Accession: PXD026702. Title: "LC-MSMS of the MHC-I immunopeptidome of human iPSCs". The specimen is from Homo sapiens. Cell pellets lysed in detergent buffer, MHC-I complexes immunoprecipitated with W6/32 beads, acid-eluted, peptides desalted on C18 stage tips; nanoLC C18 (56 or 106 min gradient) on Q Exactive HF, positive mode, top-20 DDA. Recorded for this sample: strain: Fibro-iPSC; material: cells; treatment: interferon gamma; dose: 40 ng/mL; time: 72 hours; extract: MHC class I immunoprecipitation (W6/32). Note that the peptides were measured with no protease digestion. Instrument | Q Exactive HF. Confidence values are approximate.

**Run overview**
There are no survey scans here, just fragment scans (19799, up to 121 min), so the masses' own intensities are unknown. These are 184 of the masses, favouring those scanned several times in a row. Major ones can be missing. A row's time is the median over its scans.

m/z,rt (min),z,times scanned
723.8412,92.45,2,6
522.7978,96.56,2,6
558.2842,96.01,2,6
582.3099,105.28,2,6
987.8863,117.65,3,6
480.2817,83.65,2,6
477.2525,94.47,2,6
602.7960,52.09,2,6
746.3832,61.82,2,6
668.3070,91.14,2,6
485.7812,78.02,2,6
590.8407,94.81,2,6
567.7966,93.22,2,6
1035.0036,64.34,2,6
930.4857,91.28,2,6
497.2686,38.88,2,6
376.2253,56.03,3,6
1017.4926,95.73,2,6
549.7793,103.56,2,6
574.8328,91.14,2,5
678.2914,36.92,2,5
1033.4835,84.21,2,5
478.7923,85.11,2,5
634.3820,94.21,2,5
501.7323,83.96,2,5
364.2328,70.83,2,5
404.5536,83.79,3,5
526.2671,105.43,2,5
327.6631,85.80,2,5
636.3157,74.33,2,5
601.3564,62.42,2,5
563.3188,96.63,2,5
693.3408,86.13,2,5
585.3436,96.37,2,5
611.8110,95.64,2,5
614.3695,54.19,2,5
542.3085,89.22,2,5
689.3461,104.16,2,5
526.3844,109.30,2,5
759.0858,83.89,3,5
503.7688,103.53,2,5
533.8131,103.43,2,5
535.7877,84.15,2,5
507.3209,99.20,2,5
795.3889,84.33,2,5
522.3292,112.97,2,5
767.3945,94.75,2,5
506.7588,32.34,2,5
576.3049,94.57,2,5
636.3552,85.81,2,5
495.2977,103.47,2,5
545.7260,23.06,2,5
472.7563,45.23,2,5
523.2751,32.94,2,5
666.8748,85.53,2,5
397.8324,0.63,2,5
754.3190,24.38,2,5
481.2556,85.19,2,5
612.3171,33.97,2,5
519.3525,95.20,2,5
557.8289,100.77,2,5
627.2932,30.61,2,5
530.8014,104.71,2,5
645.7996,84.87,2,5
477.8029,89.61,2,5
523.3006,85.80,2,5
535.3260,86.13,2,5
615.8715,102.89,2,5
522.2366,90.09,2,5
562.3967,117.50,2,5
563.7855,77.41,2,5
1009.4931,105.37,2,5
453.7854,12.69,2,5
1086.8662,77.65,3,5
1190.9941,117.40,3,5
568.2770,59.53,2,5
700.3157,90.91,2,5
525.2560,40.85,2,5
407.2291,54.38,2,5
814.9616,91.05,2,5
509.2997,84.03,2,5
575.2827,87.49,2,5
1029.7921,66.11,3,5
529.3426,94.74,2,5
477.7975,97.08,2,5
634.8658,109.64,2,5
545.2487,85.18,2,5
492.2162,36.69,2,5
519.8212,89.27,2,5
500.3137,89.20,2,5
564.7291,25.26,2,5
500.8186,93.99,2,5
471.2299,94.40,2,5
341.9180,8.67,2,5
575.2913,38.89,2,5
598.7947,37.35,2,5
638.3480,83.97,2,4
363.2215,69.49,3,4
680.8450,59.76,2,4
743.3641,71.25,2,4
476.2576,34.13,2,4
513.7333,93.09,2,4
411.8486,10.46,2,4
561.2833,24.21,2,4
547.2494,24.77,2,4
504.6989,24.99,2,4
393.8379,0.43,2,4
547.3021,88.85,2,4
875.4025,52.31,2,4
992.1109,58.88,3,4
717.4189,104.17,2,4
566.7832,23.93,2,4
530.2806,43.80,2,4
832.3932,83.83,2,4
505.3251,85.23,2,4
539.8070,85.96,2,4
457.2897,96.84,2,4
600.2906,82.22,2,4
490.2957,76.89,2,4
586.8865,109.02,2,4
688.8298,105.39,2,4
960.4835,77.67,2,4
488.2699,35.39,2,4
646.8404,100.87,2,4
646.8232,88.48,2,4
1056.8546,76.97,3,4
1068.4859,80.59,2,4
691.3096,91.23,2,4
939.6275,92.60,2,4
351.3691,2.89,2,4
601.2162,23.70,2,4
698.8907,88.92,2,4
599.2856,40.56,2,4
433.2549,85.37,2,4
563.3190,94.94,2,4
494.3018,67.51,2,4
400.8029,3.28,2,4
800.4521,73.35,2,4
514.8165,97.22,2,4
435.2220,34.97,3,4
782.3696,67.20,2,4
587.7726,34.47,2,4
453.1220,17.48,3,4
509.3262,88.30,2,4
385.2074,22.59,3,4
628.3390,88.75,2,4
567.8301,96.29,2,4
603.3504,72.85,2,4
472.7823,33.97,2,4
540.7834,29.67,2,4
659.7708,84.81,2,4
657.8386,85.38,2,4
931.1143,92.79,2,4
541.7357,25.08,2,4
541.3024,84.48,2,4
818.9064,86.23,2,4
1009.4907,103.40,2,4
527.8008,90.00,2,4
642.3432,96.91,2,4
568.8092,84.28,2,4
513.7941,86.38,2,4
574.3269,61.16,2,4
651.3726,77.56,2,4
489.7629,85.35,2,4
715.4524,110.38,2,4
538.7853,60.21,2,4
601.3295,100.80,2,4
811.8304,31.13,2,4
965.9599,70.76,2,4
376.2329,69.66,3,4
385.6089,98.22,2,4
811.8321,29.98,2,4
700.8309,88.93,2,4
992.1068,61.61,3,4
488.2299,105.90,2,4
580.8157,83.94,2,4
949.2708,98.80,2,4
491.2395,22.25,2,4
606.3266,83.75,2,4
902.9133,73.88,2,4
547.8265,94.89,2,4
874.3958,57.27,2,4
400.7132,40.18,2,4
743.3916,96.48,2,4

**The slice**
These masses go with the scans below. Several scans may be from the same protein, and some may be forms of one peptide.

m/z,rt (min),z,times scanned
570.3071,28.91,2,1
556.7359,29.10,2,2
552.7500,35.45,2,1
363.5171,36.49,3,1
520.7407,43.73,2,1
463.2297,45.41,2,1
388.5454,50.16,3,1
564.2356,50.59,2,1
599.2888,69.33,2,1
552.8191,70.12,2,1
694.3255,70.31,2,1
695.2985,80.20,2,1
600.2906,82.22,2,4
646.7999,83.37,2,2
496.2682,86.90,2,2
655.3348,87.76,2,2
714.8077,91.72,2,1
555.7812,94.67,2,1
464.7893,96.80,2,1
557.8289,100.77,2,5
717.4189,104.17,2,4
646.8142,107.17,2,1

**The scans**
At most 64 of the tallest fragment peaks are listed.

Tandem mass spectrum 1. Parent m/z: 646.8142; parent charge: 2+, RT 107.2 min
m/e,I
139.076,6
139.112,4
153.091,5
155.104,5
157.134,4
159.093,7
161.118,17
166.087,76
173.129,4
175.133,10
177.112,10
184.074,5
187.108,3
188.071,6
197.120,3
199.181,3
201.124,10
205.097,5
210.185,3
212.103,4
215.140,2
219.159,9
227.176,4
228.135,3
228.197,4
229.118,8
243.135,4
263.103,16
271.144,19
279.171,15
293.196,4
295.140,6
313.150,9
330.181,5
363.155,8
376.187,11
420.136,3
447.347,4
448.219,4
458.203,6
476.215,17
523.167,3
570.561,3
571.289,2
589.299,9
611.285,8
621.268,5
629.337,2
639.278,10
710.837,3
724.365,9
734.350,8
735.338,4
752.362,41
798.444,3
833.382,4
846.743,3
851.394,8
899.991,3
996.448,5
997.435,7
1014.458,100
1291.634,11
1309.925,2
Peak assignments: 166.09 y1; 279.17 y2; 476.22 b4; 639.28 b5; 752.36 b6; 1014.46 b8; 376.19 y3-H2O; 458.20 b4-H2O; 621.27 b5-H2O; 734.35 b6-H2O; 735.34 b6-NH3; 996.45 b8-H2O; 997.44 b8-NH3; 448.22 a4; 611.29 a5; 724.37 a6; 201.12 int(DL-CO); 212.10 int(PN); 229.12 int(DL); 263.10 int(FD); 295.14 int(PNT-H2O); 313.15 int(PNT); 589.30 int(PNTYI)
Peptide candidates:
  YPNTYIFDLF | very strong
From: Short transient receptor potential channel 4-associated protein (TRPC4AP, Q8TEL6)

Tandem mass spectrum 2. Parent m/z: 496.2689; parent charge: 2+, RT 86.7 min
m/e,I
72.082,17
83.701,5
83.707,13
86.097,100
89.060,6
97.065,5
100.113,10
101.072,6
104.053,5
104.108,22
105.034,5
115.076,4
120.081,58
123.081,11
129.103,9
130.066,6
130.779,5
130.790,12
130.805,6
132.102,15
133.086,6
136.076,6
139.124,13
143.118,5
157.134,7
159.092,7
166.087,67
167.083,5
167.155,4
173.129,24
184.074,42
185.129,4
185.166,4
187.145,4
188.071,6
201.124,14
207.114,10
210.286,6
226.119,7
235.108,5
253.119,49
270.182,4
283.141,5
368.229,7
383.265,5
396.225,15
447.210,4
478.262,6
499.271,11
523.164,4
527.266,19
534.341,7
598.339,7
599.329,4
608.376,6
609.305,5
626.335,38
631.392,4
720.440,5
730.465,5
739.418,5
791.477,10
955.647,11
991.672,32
Peak assignments: 166.09 y1; 253.12 y2; 527.27 b5; 626.34 b6; 739.42 b7; 235.11 y2-H2O; 609.31 b6-NH3; 499.27 a5; 598.34 a6; 173.13 int(IS-CO); 201.12 int(IS); 226.12 int(PQ); 270.18 int(GLV); 283.14 int(PQG); 383.27 int(GLVI); 396.23 int(PQGL); 608.38 int(PQGLVI); 72.08 immonium V; 86.10 immonium L/I; 101.07 immonium Q; 104.05 immonium M; 120.08 immonium F
Peptide candidates:
  MPQGLVISF | very strong
From: Mitotic checkpoint serine/threonine-protein kinase BUB1 (BUB1, O43683)

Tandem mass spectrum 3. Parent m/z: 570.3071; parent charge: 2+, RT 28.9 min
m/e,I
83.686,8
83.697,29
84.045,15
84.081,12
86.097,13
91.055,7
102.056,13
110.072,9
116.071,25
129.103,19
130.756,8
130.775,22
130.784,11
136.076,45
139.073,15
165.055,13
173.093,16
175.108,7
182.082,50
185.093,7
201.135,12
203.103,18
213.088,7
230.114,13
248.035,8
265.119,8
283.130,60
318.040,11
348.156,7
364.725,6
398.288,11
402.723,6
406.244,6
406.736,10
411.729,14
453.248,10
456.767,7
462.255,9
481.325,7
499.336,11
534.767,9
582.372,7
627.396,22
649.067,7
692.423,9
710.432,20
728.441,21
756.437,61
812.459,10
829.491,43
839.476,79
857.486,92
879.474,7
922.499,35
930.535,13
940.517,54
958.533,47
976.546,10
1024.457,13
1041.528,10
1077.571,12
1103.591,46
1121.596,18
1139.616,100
Peak assignments: 182.08 y1; 283.13 y2; 398.29 b3; 499.34 b4; 627.40 b5; 756.44 b6; 857.49 b7; 958.53 b8; 265.12 y2-H2O; 481.33 b4-H2O; 839.48 b7-H2O; 940.52 b8-H2O; 728.44 a6; 829.49 a7; 930.54 a8; 175.11 int(TT-CO); 185.09 int(TT-H2O); 203.10 int(TT); 230.11 int(TQ); 84.05 immonium E-H2O; 84.08 immonium K-NH3; 86.10 immonium L/I; 102.06 immonium E; 136.08 immonium Y
Peptide candidates:
  RKLTQETTY | very strong
From: Short transient receptor potential channel 4-associated protein (TRPC4AP, Q8TEL6)

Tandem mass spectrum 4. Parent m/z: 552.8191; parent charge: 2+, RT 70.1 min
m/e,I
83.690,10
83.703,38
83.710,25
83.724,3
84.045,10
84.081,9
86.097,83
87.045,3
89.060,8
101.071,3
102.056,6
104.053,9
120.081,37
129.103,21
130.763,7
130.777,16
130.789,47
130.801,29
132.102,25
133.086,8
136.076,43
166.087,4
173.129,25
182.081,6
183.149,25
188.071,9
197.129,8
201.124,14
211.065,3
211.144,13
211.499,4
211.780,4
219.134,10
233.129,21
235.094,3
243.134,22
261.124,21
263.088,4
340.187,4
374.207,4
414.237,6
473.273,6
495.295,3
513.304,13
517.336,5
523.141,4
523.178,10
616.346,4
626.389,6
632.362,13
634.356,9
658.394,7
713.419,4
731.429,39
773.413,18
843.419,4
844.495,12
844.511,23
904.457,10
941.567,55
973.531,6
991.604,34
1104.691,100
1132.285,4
Peak assignments: 132.10 y1; 219.13 y2; 517.34 y5; 632.36 y6; 731.43 y7; 844.51 y8; 941.57 y9; 261.12 b2; 374.21 b3; 473.27 b4; 773.41 b7; 973.53 b9; 201.12 y2-H2O; 713.42 y7-H2O; 233.13 a2; 414.24 int(DGKL); 84.08 immonium K-NH3; 86.10 immonium L/I; 136.08 immonium Y
Peptide candidates:
  YPIVDGKLSI | very strong
From: Hydroxymethylglutaryl-CoA synthase, cytoplasmic (HMGCS1, Q01581) (or a close relative)

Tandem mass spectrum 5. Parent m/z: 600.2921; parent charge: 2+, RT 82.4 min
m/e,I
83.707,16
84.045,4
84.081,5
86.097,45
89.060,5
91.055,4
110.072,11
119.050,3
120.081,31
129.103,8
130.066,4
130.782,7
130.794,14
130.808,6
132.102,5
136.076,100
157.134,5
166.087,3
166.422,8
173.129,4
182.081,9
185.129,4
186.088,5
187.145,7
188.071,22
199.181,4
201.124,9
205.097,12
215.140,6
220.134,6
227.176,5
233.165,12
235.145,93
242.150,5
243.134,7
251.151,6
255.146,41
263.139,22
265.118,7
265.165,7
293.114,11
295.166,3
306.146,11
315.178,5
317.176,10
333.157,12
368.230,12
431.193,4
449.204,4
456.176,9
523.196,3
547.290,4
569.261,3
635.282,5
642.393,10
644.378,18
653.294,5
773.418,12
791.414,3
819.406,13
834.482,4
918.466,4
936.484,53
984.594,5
Peak assignments: 205.10 y1; 306.15 y2; 653.29 y5; 186.09 b2; 333.16 b3; 547.29 b5; 635.28 y5-H2O; 449.20 int(TPSY); 86.10 immonium L/I; 120.08 immonium F; 136.08 immonium Y
Peptide candidates:
  NAFLTPSYTW | very strong
From: Disks large-associated protein 5 (DLGAP5, Q15398)

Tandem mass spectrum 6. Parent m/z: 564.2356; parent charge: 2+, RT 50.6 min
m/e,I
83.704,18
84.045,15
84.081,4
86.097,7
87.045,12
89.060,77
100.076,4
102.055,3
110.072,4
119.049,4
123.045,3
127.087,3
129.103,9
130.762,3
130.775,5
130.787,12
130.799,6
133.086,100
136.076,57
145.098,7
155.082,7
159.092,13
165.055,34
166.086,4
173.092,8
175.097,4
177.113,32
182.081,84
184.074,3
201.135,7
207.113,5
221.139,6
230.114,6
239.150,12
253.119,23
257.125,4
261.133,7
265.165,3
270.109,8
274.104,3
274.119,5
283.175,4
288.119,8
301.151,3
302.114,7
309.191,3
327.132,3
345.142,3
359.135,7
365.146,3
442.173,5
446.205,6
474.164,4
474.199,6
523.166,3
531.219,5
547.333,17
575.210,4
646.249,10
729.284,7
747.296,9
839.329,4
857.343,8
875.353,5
Peak assignments: 182.08 y1; 253.12 y2; 173.09 b2; 288.12 b3; 474.20 b4; 531.22 b5; 646.25 b6; 747.30 b7; 875.35 b8; 155.08 b2-H2O; 270.11 b3-H2O; 729.28 b7-H2O; 857.34 b8-H2O; 145.10 a2; 446.21 a4; 274.10 int(GDT); 301.15 int(TQA); 327.13 int(DTQ-H2O); 345.14 int(DTQ); 359.14 int(DWG); 474.16 int(DWGD); 84.05 immonium Q-NH3; 136.08 immonium Y; 159.09 immonium W
Peptide candidates:
  ATDWGDTQAY | very strong
From: Uridine diphosphate glucose pyrophosphatase NUDT22 (NUDT22, Q9BRQ3)

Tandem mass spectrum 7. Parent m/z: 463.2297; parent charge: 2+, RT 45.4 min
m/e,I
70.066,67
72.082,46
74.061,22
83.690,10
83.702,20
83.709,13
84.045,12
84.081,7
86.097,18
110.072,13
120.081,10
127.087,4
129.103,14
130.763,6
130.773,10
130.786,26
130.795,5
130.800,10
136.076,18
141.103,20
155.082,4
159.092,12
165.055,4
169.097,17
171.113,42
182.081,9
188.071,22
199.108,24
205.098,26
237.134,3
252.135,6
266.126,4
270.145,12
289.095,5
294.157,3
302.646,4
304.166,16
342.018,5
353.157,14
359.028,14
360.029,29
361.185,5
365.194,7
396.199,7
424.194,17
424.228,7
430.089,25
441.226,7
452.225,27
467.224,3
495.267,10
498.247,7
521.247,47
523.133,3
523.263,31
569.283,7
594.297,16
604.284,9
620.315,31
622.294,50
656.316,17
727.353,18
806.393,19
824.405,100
Peak assignments: 205.10 y1; 304.17 y2; 441.23 y3; 498.25 y4; 569.28 y5; 656.32 y6; 727.35 y7; 824.41 y8; 199.11 b2; 270.15 b3; 622.29 b7; 361.19 b8^2+; 806.39 y8-H2O; 252.14 b3-H2O; 467.22 b6-H2O; 604.28 b7-H2O; 302.65 b7-H2O^2+; 74.06 a1; 171.11 a2; 594.30 a7; 141.10 int(PA-CO); 169.10 int(PA); 237.13 int(HV); 266.13 int(AGH); 294.16 int(GHV); 353.16 int(SAGH); 365.19 int(AGHV); 521.25 int(PASAGH); 70.07 immonium P; 72.08 immonium V; 110.07 immonium H; 159.09 immonium W
Peptide candidates:
  TPASAGHVW | very strong
From: Transcription factor SOX-9 (SOX9, P48436)

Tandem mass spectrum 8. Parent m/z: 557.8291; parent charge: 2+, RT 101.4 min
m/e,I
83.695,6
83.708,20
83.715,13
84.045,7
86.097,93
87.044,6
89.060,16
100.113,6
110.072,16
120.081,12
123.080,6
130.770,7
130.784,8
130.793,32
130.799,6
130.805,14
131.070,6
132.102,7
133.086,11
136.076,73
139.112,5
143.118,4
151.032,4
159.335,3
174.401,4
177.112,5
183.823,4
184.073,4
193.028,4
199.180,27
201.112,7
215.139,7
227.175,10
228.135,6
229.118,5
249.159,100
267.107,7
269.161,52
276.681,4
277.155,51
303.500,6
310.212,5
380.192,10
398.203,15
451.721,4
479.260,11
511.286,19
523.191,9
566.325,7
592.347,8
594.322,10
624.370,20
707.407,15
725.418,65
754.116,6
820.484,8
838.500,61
Peak assignments: 132.10 y1; 269.16 y2; 398.20 y3; 511.29 y4; 624.37 y5; 725.42 y6; 838.50 y7; 277.16 b2; 380.19 y3-H2O; 707.41 y6-H2O; 820.48 y7-H2O; 249.16 a2; 199.18 int(LI-CO); 215.14 int(IT); 227.18 int(LI); 267.11 int(EH); 84.05 immonium E-H2O; 86.10 immonium L/I; 110.07 immonium H; 136.08 immonium Y
Peptide candidates:
  YLITLLEHL | very strong
From: Mitotic checkpoint serine/threonine-protein kinase BUB1 (BUB1, O43683)

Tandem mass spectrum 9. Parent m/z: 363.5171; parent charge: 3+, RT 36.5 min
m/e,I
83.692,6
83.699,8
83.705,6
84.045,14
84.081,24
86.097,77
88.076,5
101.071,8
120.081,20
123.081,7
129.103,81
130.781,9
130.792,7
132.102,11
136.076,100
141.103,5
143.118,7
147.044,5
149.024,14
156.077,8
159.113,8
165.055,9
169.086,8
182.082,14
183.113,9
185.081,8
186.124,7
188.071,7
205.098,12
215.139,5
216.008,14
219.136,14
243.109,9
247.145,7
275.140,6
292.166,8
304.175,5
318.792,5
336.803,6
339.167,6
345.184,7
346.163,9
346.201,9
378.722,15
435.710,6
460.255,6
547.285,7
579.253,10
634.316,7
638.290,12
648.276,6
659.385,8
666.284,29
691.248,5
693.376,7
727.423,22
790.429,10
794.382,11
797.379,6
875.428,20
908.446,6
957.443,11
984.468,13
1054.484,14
Peak assignments: 132.10 y1; 219.14 y2; 547.29 y5; 634.32 y6; 797.38 y7; 292.17 b2; 435.71 b7^2+; 957.44 b8; 908.45 y8-NH3; 275.14 b2-NH3; 84.08 immonium K-NH3; 86.10 immonium L/I; 136.08 immonium Y
Peptide candidates:
  YKYSGRDSL | very strong
From: X-ray repair cross-complementing protein 6 (XRCC6, P12956)

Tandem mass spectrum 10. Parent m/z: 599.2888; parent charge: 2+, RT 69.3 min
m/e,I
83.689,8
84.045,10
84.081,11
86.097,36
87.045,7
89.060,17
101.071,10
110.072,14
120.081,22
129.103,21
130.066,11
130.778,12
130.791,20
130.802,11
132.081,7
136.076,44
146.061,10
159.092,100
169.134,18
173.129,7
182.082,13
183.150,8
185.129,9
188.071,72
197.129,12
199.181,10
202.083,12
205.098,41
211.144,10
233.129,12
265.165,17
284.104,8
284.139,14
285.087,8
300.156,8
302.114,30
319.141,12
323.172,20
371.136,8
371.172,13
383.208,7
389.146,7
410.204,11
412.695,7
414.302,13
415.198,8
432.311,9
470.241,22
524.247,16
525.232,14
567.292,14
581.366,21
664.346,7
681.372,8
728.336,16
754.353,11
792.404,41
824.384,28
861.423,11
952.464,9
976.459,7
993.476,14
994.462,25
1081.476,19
Peak assignments: 205.10 y1; 319.14 y2; 728.34 y6; 197.13 b2; 383.21 b3; 470.24 b4; 567.29 b5; 664.35 b6; 792.40 b7; 993.48 b9; 302.11 y2-NH3; 389.15 y3-NH3; 1081.48 y9-NH3; 861.42 b8-H2O; 976.46 b9-NH3; 169.13 a2; 323.17 int(PPQ); 371.17 int(PWS); 410.20 int(SPPQ); 524.25 int(PPQSN); 84.05 immonium Q-NH3; 101.07 immonium Q; 159.09 immonium W
Peptide candidates:
  VPWSPPQSNW | very strong
From: ATP-dependent RNA helicase A (DHX9, Q08211)

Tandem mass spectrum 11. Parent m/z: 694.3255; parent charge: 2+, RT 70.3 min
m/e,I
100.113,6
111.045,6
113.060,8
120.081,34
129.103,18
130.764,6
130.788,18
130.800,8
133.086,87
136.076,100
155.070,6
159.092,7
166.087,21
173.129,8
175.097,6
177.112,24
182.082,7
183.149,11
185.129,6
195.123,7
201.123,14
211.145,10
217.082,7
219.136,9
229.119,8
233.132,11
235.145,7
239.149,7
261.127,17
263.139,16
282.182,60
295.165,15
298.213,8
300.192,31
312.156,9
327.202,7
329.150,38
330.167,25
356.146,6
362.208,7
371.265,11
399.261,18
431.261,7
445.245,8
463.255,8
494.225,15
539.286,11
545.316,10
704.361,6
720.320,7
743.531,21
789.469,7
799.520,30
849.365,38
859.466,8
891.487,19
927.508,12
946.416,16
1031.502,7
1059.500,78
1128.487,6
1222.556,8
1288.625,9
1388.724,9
Peak assignments: 166.09 y1; 329.15 y2; 539.29 y4; 494.23 b4; 720.32 b6; 849.37 b7; 946.42 b8; 1059.50 b9; 1222.56 b10; 1031.50 a9; 356.15 int(PEE); 120.08 immonium F; 136.08 immonium Y
Peptide candidates:
  SKYDPEEPIYF | very strong
From: Glycoprotein-N-acetylgalactosamine 3-beta-galactosyltransferase 1 (C1GALT1, Q9NS00)

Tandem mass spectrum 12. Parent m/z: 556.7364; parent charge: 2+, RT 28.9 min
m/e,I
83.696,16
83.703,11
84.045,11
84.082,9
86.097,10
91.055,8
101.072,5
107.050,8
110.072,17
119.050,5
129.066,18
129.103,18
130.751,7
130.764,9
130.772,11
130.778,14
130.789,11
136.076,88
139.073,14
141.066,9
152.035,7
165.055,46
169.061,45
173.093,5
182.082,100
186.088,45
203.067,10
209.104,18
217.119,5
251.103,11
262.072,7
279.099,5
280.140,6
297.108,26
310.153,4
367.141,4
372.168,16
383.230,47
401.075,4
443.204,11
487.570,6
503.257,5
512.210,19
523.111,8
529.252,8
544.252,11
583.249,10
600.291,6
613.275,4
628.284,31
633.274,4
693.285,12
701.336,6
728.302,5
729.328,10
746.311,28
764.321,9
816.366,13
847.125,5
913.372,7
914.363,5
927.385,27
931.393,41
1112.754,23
Peak assignments: 182.08 y1; 297.11 y2; 693.29 y6; 764.32 y7; 927.39 y8; 186.09 b2; 628.28 b6; 729.33 b7; 816.37 b8; 931.39 b9; 279.10 y2-H2O; 746.31 y7-H2O; 169.06 b2-NH3; 914.36 b9-NH3; 600.29 a6; 701.34 a7; 173.09 int(AT); 203.07 int(SD); 209.10 int(AH); 280.14 int(AHA); 310.15 int(HAT); 372.17 int(YAH); 443.20 int(YAHA); 84.05 immonium Q-NH3; 101.07 immonium Q; 110.07 immonium H; 136.08 immonium Y
Peptide candidates:
  GQYAHATSDY | very strong
From: Prickle-like protein 1 (PRICKLE1, Q96MT3)

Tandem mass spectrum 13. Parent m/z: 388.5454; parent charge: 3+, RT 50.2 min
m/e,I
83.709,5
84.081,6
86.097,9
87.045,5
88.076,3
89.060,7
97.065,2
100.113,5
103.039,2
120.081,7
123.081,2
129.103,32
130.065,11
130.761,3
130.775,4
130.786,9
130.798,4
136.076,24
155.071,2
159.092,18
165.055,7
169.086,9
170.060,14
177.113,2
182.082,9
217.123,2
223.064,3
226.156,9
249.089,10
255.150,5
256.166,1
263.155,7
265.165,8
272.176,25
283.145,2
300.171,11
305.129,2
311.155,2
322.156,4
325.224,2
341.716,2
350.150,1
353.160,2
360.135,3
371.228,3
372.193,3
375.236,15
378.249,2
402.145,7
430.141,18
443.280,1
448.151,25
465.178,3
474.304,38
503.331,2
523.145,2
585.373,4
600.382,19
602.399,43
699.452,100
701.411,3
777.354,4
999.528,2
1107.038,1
Peak assignments: 375.24 y3; 474.30 y4; 602.40 y5; 699.45 y6; 350.15 b2; 465.18 b3; 585.37 y5-NH3; 341.72 y6-NH3^2+; 322.16 a2; 226.16 int(PK); 325.22 int(PKV); 84.08 immonium K-NH3; 136.08 immonium Y; 159.09 immonium W
Peptide candidates:
  WYDPKVTRV | very strong
From: Arginine--tRNA ligase, cytoplasmic (RARS1, P54136)

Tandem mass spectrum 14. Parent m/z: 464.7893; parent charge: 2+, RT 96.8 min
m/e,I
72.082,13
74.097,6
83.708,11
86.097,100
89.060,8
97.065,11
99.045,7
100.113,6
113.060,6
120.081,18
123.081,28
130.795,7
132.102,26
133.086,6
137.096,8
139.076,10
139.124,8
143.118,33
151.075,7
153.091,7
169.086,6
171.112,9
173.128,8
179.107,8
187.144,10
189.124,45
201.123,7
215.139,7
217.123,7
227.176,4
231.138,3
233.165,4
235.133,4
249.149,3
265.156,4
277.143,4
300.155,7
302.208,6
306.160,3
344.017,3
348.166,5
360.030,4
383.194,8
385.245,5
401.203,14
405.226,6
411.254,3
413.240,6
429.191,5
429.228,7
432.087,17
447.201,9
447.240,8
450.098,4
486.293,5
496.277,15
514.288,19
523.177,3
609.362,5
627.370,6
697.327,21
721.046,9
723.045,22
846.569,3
Peak assignments: 132.10 y1; 189.12 y2; 302.21 y3; 215.14 b2; 401.20 b4; 514.29 b5; 627.37 b6; 171.11 y2-H2O; 383.19 b4-H2O; 496.28 b5-H2O; 609.36 b6-H2O; 187.14 a2; 486.29 a5; 300.16 int(LAD); 413.24 int(LADI); 86.10 immonium L/I
Peptide candidates:
  TLADIIIGI | strong
From: ATP-binding cassette sub-family B member 6 (ABCB6, Q9NP58)

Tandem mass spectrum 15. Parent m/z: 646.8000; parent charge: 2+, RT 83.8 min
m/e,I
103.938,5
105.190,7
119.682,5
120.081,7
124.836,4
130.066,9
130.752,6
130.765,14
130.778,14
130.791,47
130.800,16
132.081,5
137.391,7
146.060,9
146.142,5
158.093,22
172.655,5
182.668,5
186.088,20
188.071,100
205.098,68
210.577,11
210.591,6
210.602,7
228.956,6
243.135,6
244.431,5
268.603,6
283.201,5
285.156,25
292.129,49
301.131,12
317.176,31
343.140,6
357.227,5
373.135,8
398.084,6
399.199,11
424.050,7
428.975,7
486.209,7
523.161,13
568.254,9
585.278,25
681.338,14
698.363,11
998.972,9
Peak assignments: 205.10 y1; 292.13 y2; 186.09 b2; 285.16 b3; 399.20 b4; 585.28 b5; 698.36 b6; 568.25 b5-NH3; 681.34 b6-NH3; 158.09 a2
Peptide candidates:
  NAVNWIESSSW | very strong
From: Hydroxymethylglutaryl-CoA synthase, cytoplasmic (HMGCS1, Q01581)

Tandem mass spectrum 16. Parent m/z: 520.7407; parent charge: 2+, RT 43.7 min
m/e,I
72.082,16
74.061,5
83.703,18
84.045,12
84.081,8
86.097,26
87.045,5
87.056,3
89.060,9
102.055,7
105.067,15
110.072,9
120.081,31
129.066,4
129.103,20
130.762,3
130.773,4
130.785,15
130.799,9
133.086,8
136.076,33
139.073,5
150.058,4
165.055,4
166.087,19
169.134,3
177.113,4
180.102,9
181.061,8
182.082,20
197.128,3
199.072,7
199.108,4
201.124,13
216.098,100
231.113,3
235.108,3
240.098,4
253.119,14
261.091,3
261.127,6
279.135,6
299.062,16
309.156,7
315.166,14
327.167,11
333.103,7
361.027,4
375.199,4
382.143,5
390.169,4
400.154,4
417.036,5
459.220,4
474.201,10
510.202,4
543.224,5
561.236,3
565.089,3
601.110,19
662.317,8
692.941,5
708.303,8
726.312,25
Peak assignments: 166.09 y1; 253.12 y2; 400.15 y3; 726.31 y6; 216.10 b2; 315.17 b3; 235.11 y2-H2O; 382.14 y3-H2O; 510.20 y4-H2O; 662.32 y6-CH4SO; 708.30 y6-H2O; 199.07 b2-NH3; 309.16 int(PTQ-H2O); 327.17 int(PTQ); 474.20 int(PTQM[Oxidation]); 561.24 int(PTQM[Oxidation]S); 72.08 immonium V; 74.06 immonium T; 84.05 immonium Q-NH3; 120.08 immonium F
Peptide candidates:
  SQVPTQM[Oxidation]SF | very strong
From: Short transient receptor potential channel 4-associated protein (TRPC4AP, Q8TEL6)

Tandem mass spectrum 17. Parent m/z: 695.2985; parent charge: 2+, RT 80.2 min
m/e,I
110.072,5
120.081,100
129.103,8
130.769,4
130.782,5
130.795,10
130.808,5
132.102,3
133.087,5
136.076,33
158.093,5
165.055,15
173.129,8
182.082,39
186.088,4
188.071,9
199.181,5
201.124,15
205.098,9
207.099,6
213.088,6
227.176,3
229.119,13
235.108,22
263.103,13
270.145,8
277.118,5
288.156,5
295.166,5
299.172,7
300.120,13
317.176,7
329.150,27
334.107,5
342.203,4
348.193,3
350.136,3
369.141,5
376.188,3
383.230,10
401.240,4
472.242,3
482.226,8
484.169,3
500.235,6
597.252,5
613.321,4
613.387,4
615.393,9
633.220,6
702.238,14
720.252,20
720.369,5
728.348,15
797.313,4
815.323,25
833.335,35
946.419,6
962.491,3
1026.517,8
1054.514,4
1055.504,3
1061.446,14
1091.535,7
Peak assignments: 182.08 y1; 329.15 y2; 334.11 b3; 633.22 b6; 720.25 b7; 833.34 b8; 946.42 b9; 1061.45 b10; 702.24 b7-H2O; 815.32 b8-H2O; 173.13 int(SI-CO); 199.18 int(II-CO); 201.12 int(SI); 213.09 int(DP); 227.18 int(II); 229.12 int(ID); 235.11 int(DF-CO); 263.10 int(DF); 270.15 int(SSI-H2O); 288.16 int(SSI); 300.12 int(SDP); 342.20 int(IID); 376.19 int(IDF); 401.24 int(SSII); 500.24 int(PDSSI); 613.32 int(PDSSII); 120.08 immonium F; 136.08 immonium Y
Peptide candidates:
  MSDPDSSIIDFY | very strong
From: 5'-3' exoribonuclease 2 (XRN2, Q9H0D6)

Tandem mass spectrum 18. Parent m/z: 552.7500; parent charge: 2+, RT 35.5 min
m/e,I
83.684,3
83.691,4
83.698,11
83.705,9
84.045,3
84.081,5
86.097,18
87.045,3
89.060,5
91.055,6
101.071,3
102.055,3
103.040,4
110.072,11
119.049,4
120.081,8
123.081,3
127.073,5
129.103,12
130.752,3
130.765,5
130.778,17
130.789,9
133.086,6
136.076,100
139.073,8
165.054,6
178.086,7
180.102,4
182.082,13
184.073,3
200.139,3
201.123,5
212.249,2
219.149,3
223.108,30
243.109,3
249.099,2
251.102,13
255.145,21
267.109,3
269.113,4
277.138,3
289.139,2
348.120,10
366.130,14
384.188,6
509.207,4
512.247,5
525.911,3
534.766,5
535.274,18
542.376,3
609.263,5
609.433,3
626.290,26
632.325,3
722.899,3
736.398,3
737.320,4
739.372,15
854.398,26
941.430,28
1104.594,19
Peak assignments: 255.15 y2; 384.19 y3; 512.25 y4; 626.29 y5; 739.37 y6; 854.40 y7; 941.43 y8; 251.10 b2; 366.13 b3; 609.26 y5-NH3; 348.12 b3-H2O; 223.11 a2; 243.11 int(NQ); 249.10 int(EH-H2O); 267.11 int(EH); 509.21 int(NQEH); 84.05 immonium E-H2O; 86.10 immonium L/I; 101.07 immonium Q; 102.06 immonium E; 110.07 immonium H; 136.08 immonium Y
Peptide candidates:
  YSDINQEHV | very strong
From: Zinc finger protein 644 (ZNF644, Q9H582)

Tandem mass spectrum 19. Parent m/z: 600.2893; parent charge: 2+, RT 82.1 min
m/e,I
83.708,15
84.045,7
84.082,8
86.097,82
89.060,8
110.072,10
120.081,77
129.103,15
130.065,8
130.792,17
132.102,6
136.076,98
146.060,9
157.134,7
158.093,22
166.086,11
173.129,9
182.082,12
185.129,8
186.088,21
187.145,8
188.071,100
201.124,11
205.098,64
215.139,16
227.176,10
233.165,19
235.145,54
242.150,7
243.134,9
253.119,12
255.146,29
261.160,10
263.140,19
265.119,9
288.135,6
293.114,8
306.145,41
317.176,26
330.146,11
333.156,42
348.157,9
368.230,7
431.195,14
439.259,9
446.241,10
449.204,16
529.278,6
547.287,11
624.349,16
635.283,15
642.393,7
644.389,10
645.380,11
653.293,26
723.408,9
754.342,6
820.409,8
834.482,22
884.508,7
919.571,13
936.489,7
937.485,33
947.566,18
Same precursor as scan 5 and at about the same time. The peaks in common include scan 5's b2, b3, b5, y1, y2 and y5.
Peak assignments: 205.10 y1; 306.15 y2; 653.29 y5; 754.34 y6; 186.09 b2; 333.16 b3; 446.24 b4; 547.29 b5; 288.14 y2-H2O; 635.28 y5-H2O; 529.28 b5-H2O; 158.09 a2; 187.15 int(LT-CO); 215.14 int(LT); 233.17 int(FL-CO); 261.16 int(FL); 265.12 int(YT); 330.15 int(PSY-H2O); 348.16 int(PSY); 449.20 int(TPSY); 86.10 immonium L/I; 120.08 immonium F; 136.08 immonium Y
Peptide candidates:
  NAFLTPSYTW | very strong
From: Disks large-associated protein 5 (DLGAP5, Q15398)

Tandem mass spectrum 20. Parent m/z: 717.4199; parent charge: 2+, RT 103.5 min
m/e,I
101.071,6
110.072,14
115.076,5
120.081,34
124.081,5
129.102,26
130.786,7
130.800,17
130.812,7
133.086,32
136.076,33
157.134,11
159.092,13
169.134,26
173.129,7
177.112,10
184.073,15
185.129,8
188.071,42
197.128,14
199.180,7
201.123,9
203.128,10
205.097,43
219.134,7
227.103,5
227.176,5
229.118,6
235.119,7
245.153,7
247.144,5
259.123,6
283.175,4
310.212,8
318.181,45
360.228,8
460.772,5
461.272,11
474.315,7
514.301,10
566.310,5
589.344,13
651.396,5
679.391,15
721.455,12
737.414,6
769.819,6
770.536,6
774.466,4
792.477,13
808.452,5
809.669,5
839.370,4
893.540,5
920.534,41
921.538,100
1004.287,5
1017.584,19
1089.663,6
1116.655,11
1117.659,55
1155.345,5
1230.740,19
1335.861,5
Peak assignments: 205.10 y1; 318.18 y2; 514.30 y4; 185.13 b2; 566.31 b5; 679.39 b6; 792.48 b7; 920.53 b8; 460.77 b8^2+; 1017.58 b9; 1116.66 b10; 774.47 b7-H2O; 157.13 a2; 651.40 a6; 310.21 int(PVL); 589.34 int(PHLLQ); 101.07 immonium Q; 110.07 immonium H; 120.08 immonium F; 159.09 immonium W
Peptide candidates:
  ALFPHLLQPVLW | very strong
From: Exportin-2 (CSE1L, P55060)

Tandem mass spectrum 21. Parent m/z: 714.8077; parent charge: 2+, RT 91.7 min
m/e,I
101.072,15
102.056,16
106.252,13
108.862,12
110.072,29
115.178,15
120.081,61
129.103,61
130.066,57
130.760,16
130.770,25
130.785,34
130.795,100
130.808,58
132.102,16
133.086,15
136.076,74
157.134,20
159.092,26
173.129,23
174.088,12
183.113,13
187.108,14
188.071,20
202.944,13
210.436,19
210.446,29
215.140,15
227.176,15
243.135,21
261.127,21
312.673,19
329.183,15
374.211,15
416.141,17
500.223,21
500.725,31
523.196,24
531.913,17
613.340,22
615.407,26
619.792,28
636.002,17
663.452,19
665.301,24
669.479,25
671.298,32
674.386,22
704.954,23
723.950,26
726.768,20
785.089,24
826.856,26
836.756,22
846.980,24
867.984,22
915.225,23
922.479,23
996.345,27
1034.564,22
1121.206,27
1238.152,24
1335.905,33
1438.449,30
Peak assignments: none made
Peptide candidates: no peptide assigned

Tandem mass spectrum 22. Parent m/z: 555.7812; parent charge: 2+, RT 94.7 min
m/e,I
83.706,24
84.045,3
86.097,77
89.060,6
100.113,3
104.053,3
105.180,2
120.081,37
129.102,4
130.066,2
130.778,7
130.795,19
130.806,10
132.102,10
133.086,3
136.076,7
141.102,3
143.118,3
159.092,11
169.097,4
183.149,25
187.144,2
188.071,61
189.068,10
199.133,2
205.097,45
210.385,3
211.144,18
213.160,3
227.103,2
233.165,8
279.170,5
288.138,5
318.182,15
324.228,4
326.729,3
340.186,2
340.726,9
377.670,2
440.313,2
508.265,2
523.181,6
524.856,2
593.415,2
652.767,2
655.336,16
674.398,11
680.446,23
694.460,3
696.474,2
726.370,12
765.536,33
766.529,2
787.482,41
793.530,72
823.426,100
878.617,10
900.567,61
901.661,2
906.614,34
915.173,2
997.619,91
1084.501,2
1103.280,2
Peak assignments: 205.10 y1; 508.27 y3; 655.34 y4; 726.37 y5; 823.43 y6; 189.07 b2; 288.14 b3; 104.05 immonium M; 120.08 immonium F; 159.09 immonium W
Peptide candidates:
  MGVPAFFRW | very strong
From: 5'-3' exoribonuclease 2 (XRN2, Q9H0D6)
Likely also present: LPLLRTVLW (2+, m/z 555.86): 211.14 b2; 318.18 y2; 324.23 b3; 593.42 b5; 674.40 y5; 694.46 b6; 787.48 y6; 793.53 b7; 900.57 y7; 906.61 b8; 997.62 y8

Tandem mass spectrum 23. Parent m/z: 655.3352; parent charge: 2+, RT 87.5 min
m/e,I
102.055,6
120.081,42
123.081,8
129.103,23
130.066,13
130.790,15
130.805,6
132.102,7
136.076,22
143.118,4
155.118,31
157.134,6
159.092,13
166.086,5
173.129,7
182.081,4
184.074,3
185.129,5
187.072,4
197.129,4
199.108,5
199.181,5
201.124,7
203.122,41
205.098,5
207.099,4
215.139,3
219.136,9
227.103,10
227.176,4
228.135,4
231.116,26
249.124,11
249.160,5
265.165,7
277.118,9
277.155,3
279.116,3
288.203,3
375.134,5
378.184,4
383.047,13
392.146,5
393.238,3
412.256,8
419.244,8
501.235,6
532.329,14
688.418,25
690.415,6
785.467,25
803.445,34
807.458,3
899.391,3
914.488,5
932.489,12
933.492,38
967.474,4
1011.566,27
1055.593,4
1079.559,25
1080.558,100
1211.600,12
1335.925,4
Peak assignments: 132.10 y1; 288.20 y2; 419.24 y3; 532.33 y4; 688.42 y6; 803.45 y7; 932.49 y8; 1079.56 y9; 231.12 b2; 378.18 b3; 203.12 a2; 392.15 int(FED); 102.06 immonium E; 120.08 immonium F
Peptide candidates:
  VMFEDGVLMRL | very strong
From: Serine/threonine-protein kinase ATR (ATR, Q13535)

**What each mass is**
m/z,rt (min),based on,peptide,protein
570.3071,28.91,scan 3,RKLTQETTY,TRPC4AP
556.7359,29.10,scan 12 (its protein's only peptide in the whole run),GQYAHATSDY,PRICKLE1 (rests on one peptide)
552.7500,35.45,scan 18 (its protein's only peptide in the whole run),YSDINQEHV,ZNF644 (rests on one peptide)
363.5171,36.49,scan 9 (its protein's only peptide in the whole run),YKYSGRDSL,XRCC6 (rests on one peptide)
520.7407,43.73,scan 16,SQVPTQM[Oxidation]SF,TRPC4AP
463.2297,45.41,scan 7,TPASAGHVW,SOX9
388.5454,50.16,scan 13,WYDPKVTRV,RARS1
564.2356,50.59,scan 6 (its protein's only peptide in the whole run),ATDWGDTQAY,NUDT22 (rests on one peptide)
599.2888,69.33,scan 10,VPWSPPQSNW,DHX9
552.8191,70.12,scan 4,YPIVDGKLSI,HMGCS1 (or a close relative)
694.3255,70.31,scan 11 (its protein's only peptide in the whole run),SKYDPEEPIYF,C1GALT1 (rests on one peptide)
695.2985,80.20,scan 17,MSDPDSSIIDFY,XRN2
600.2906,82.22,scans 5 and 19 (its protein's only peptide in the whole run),NAFLTPSYTW,DLGAP5 (rests on one peptide)
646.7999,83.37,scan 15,NAVNWIESSSW,HMGCS1
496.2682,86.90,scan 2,MPQGLVISF,BUB1
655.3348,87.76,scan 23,VMFEDGVLMRL,ATR
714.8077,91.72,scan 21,unknown,-
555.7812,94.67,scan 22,MGVPAFFRW,XRN2
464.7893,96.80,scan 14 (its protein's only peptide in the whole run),TLADIIIGI,ABCB6 (rests on one peptide)
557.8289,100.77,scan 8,YLITLLEHL,BUB1
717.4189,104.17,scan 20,ALFPHLLQPVLW,CSE1L
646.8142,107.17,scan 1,YPNTYIFDLF,TRPC4AP

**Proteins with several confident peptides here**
- Scans 1, 3 and 16: 3 peptides of Short transient receptor potential channel 4-associated protein (TRPC4AP, Q8TEL6). These scans cover residues 117-134 and 660-668 of its 797 residues.
- Scans 2 and 8: 2 peptides of Mitotic checkpoint serine/threonine-protein kinase BUB1 (BUB1, O43683). These scans cover residues 44-52 and 889-897 of its 1085 residues.
- Scans 4 and 15: 2 peptides of Hydroxymethylglutaryl-CoA synthase, cytoplasmic (HMGCS1, Q01581). These scans cover residues 138-148 and 213-222 of its 520 residues. 1 of the peptides could also come from a close relative.
- Scans 17 and 22: 2 peptides of 5'-3' exoribonuclease 2 (XRN2, Q9H0D6). These scans cover residues 1-9 and 618-629 of its 950 residues.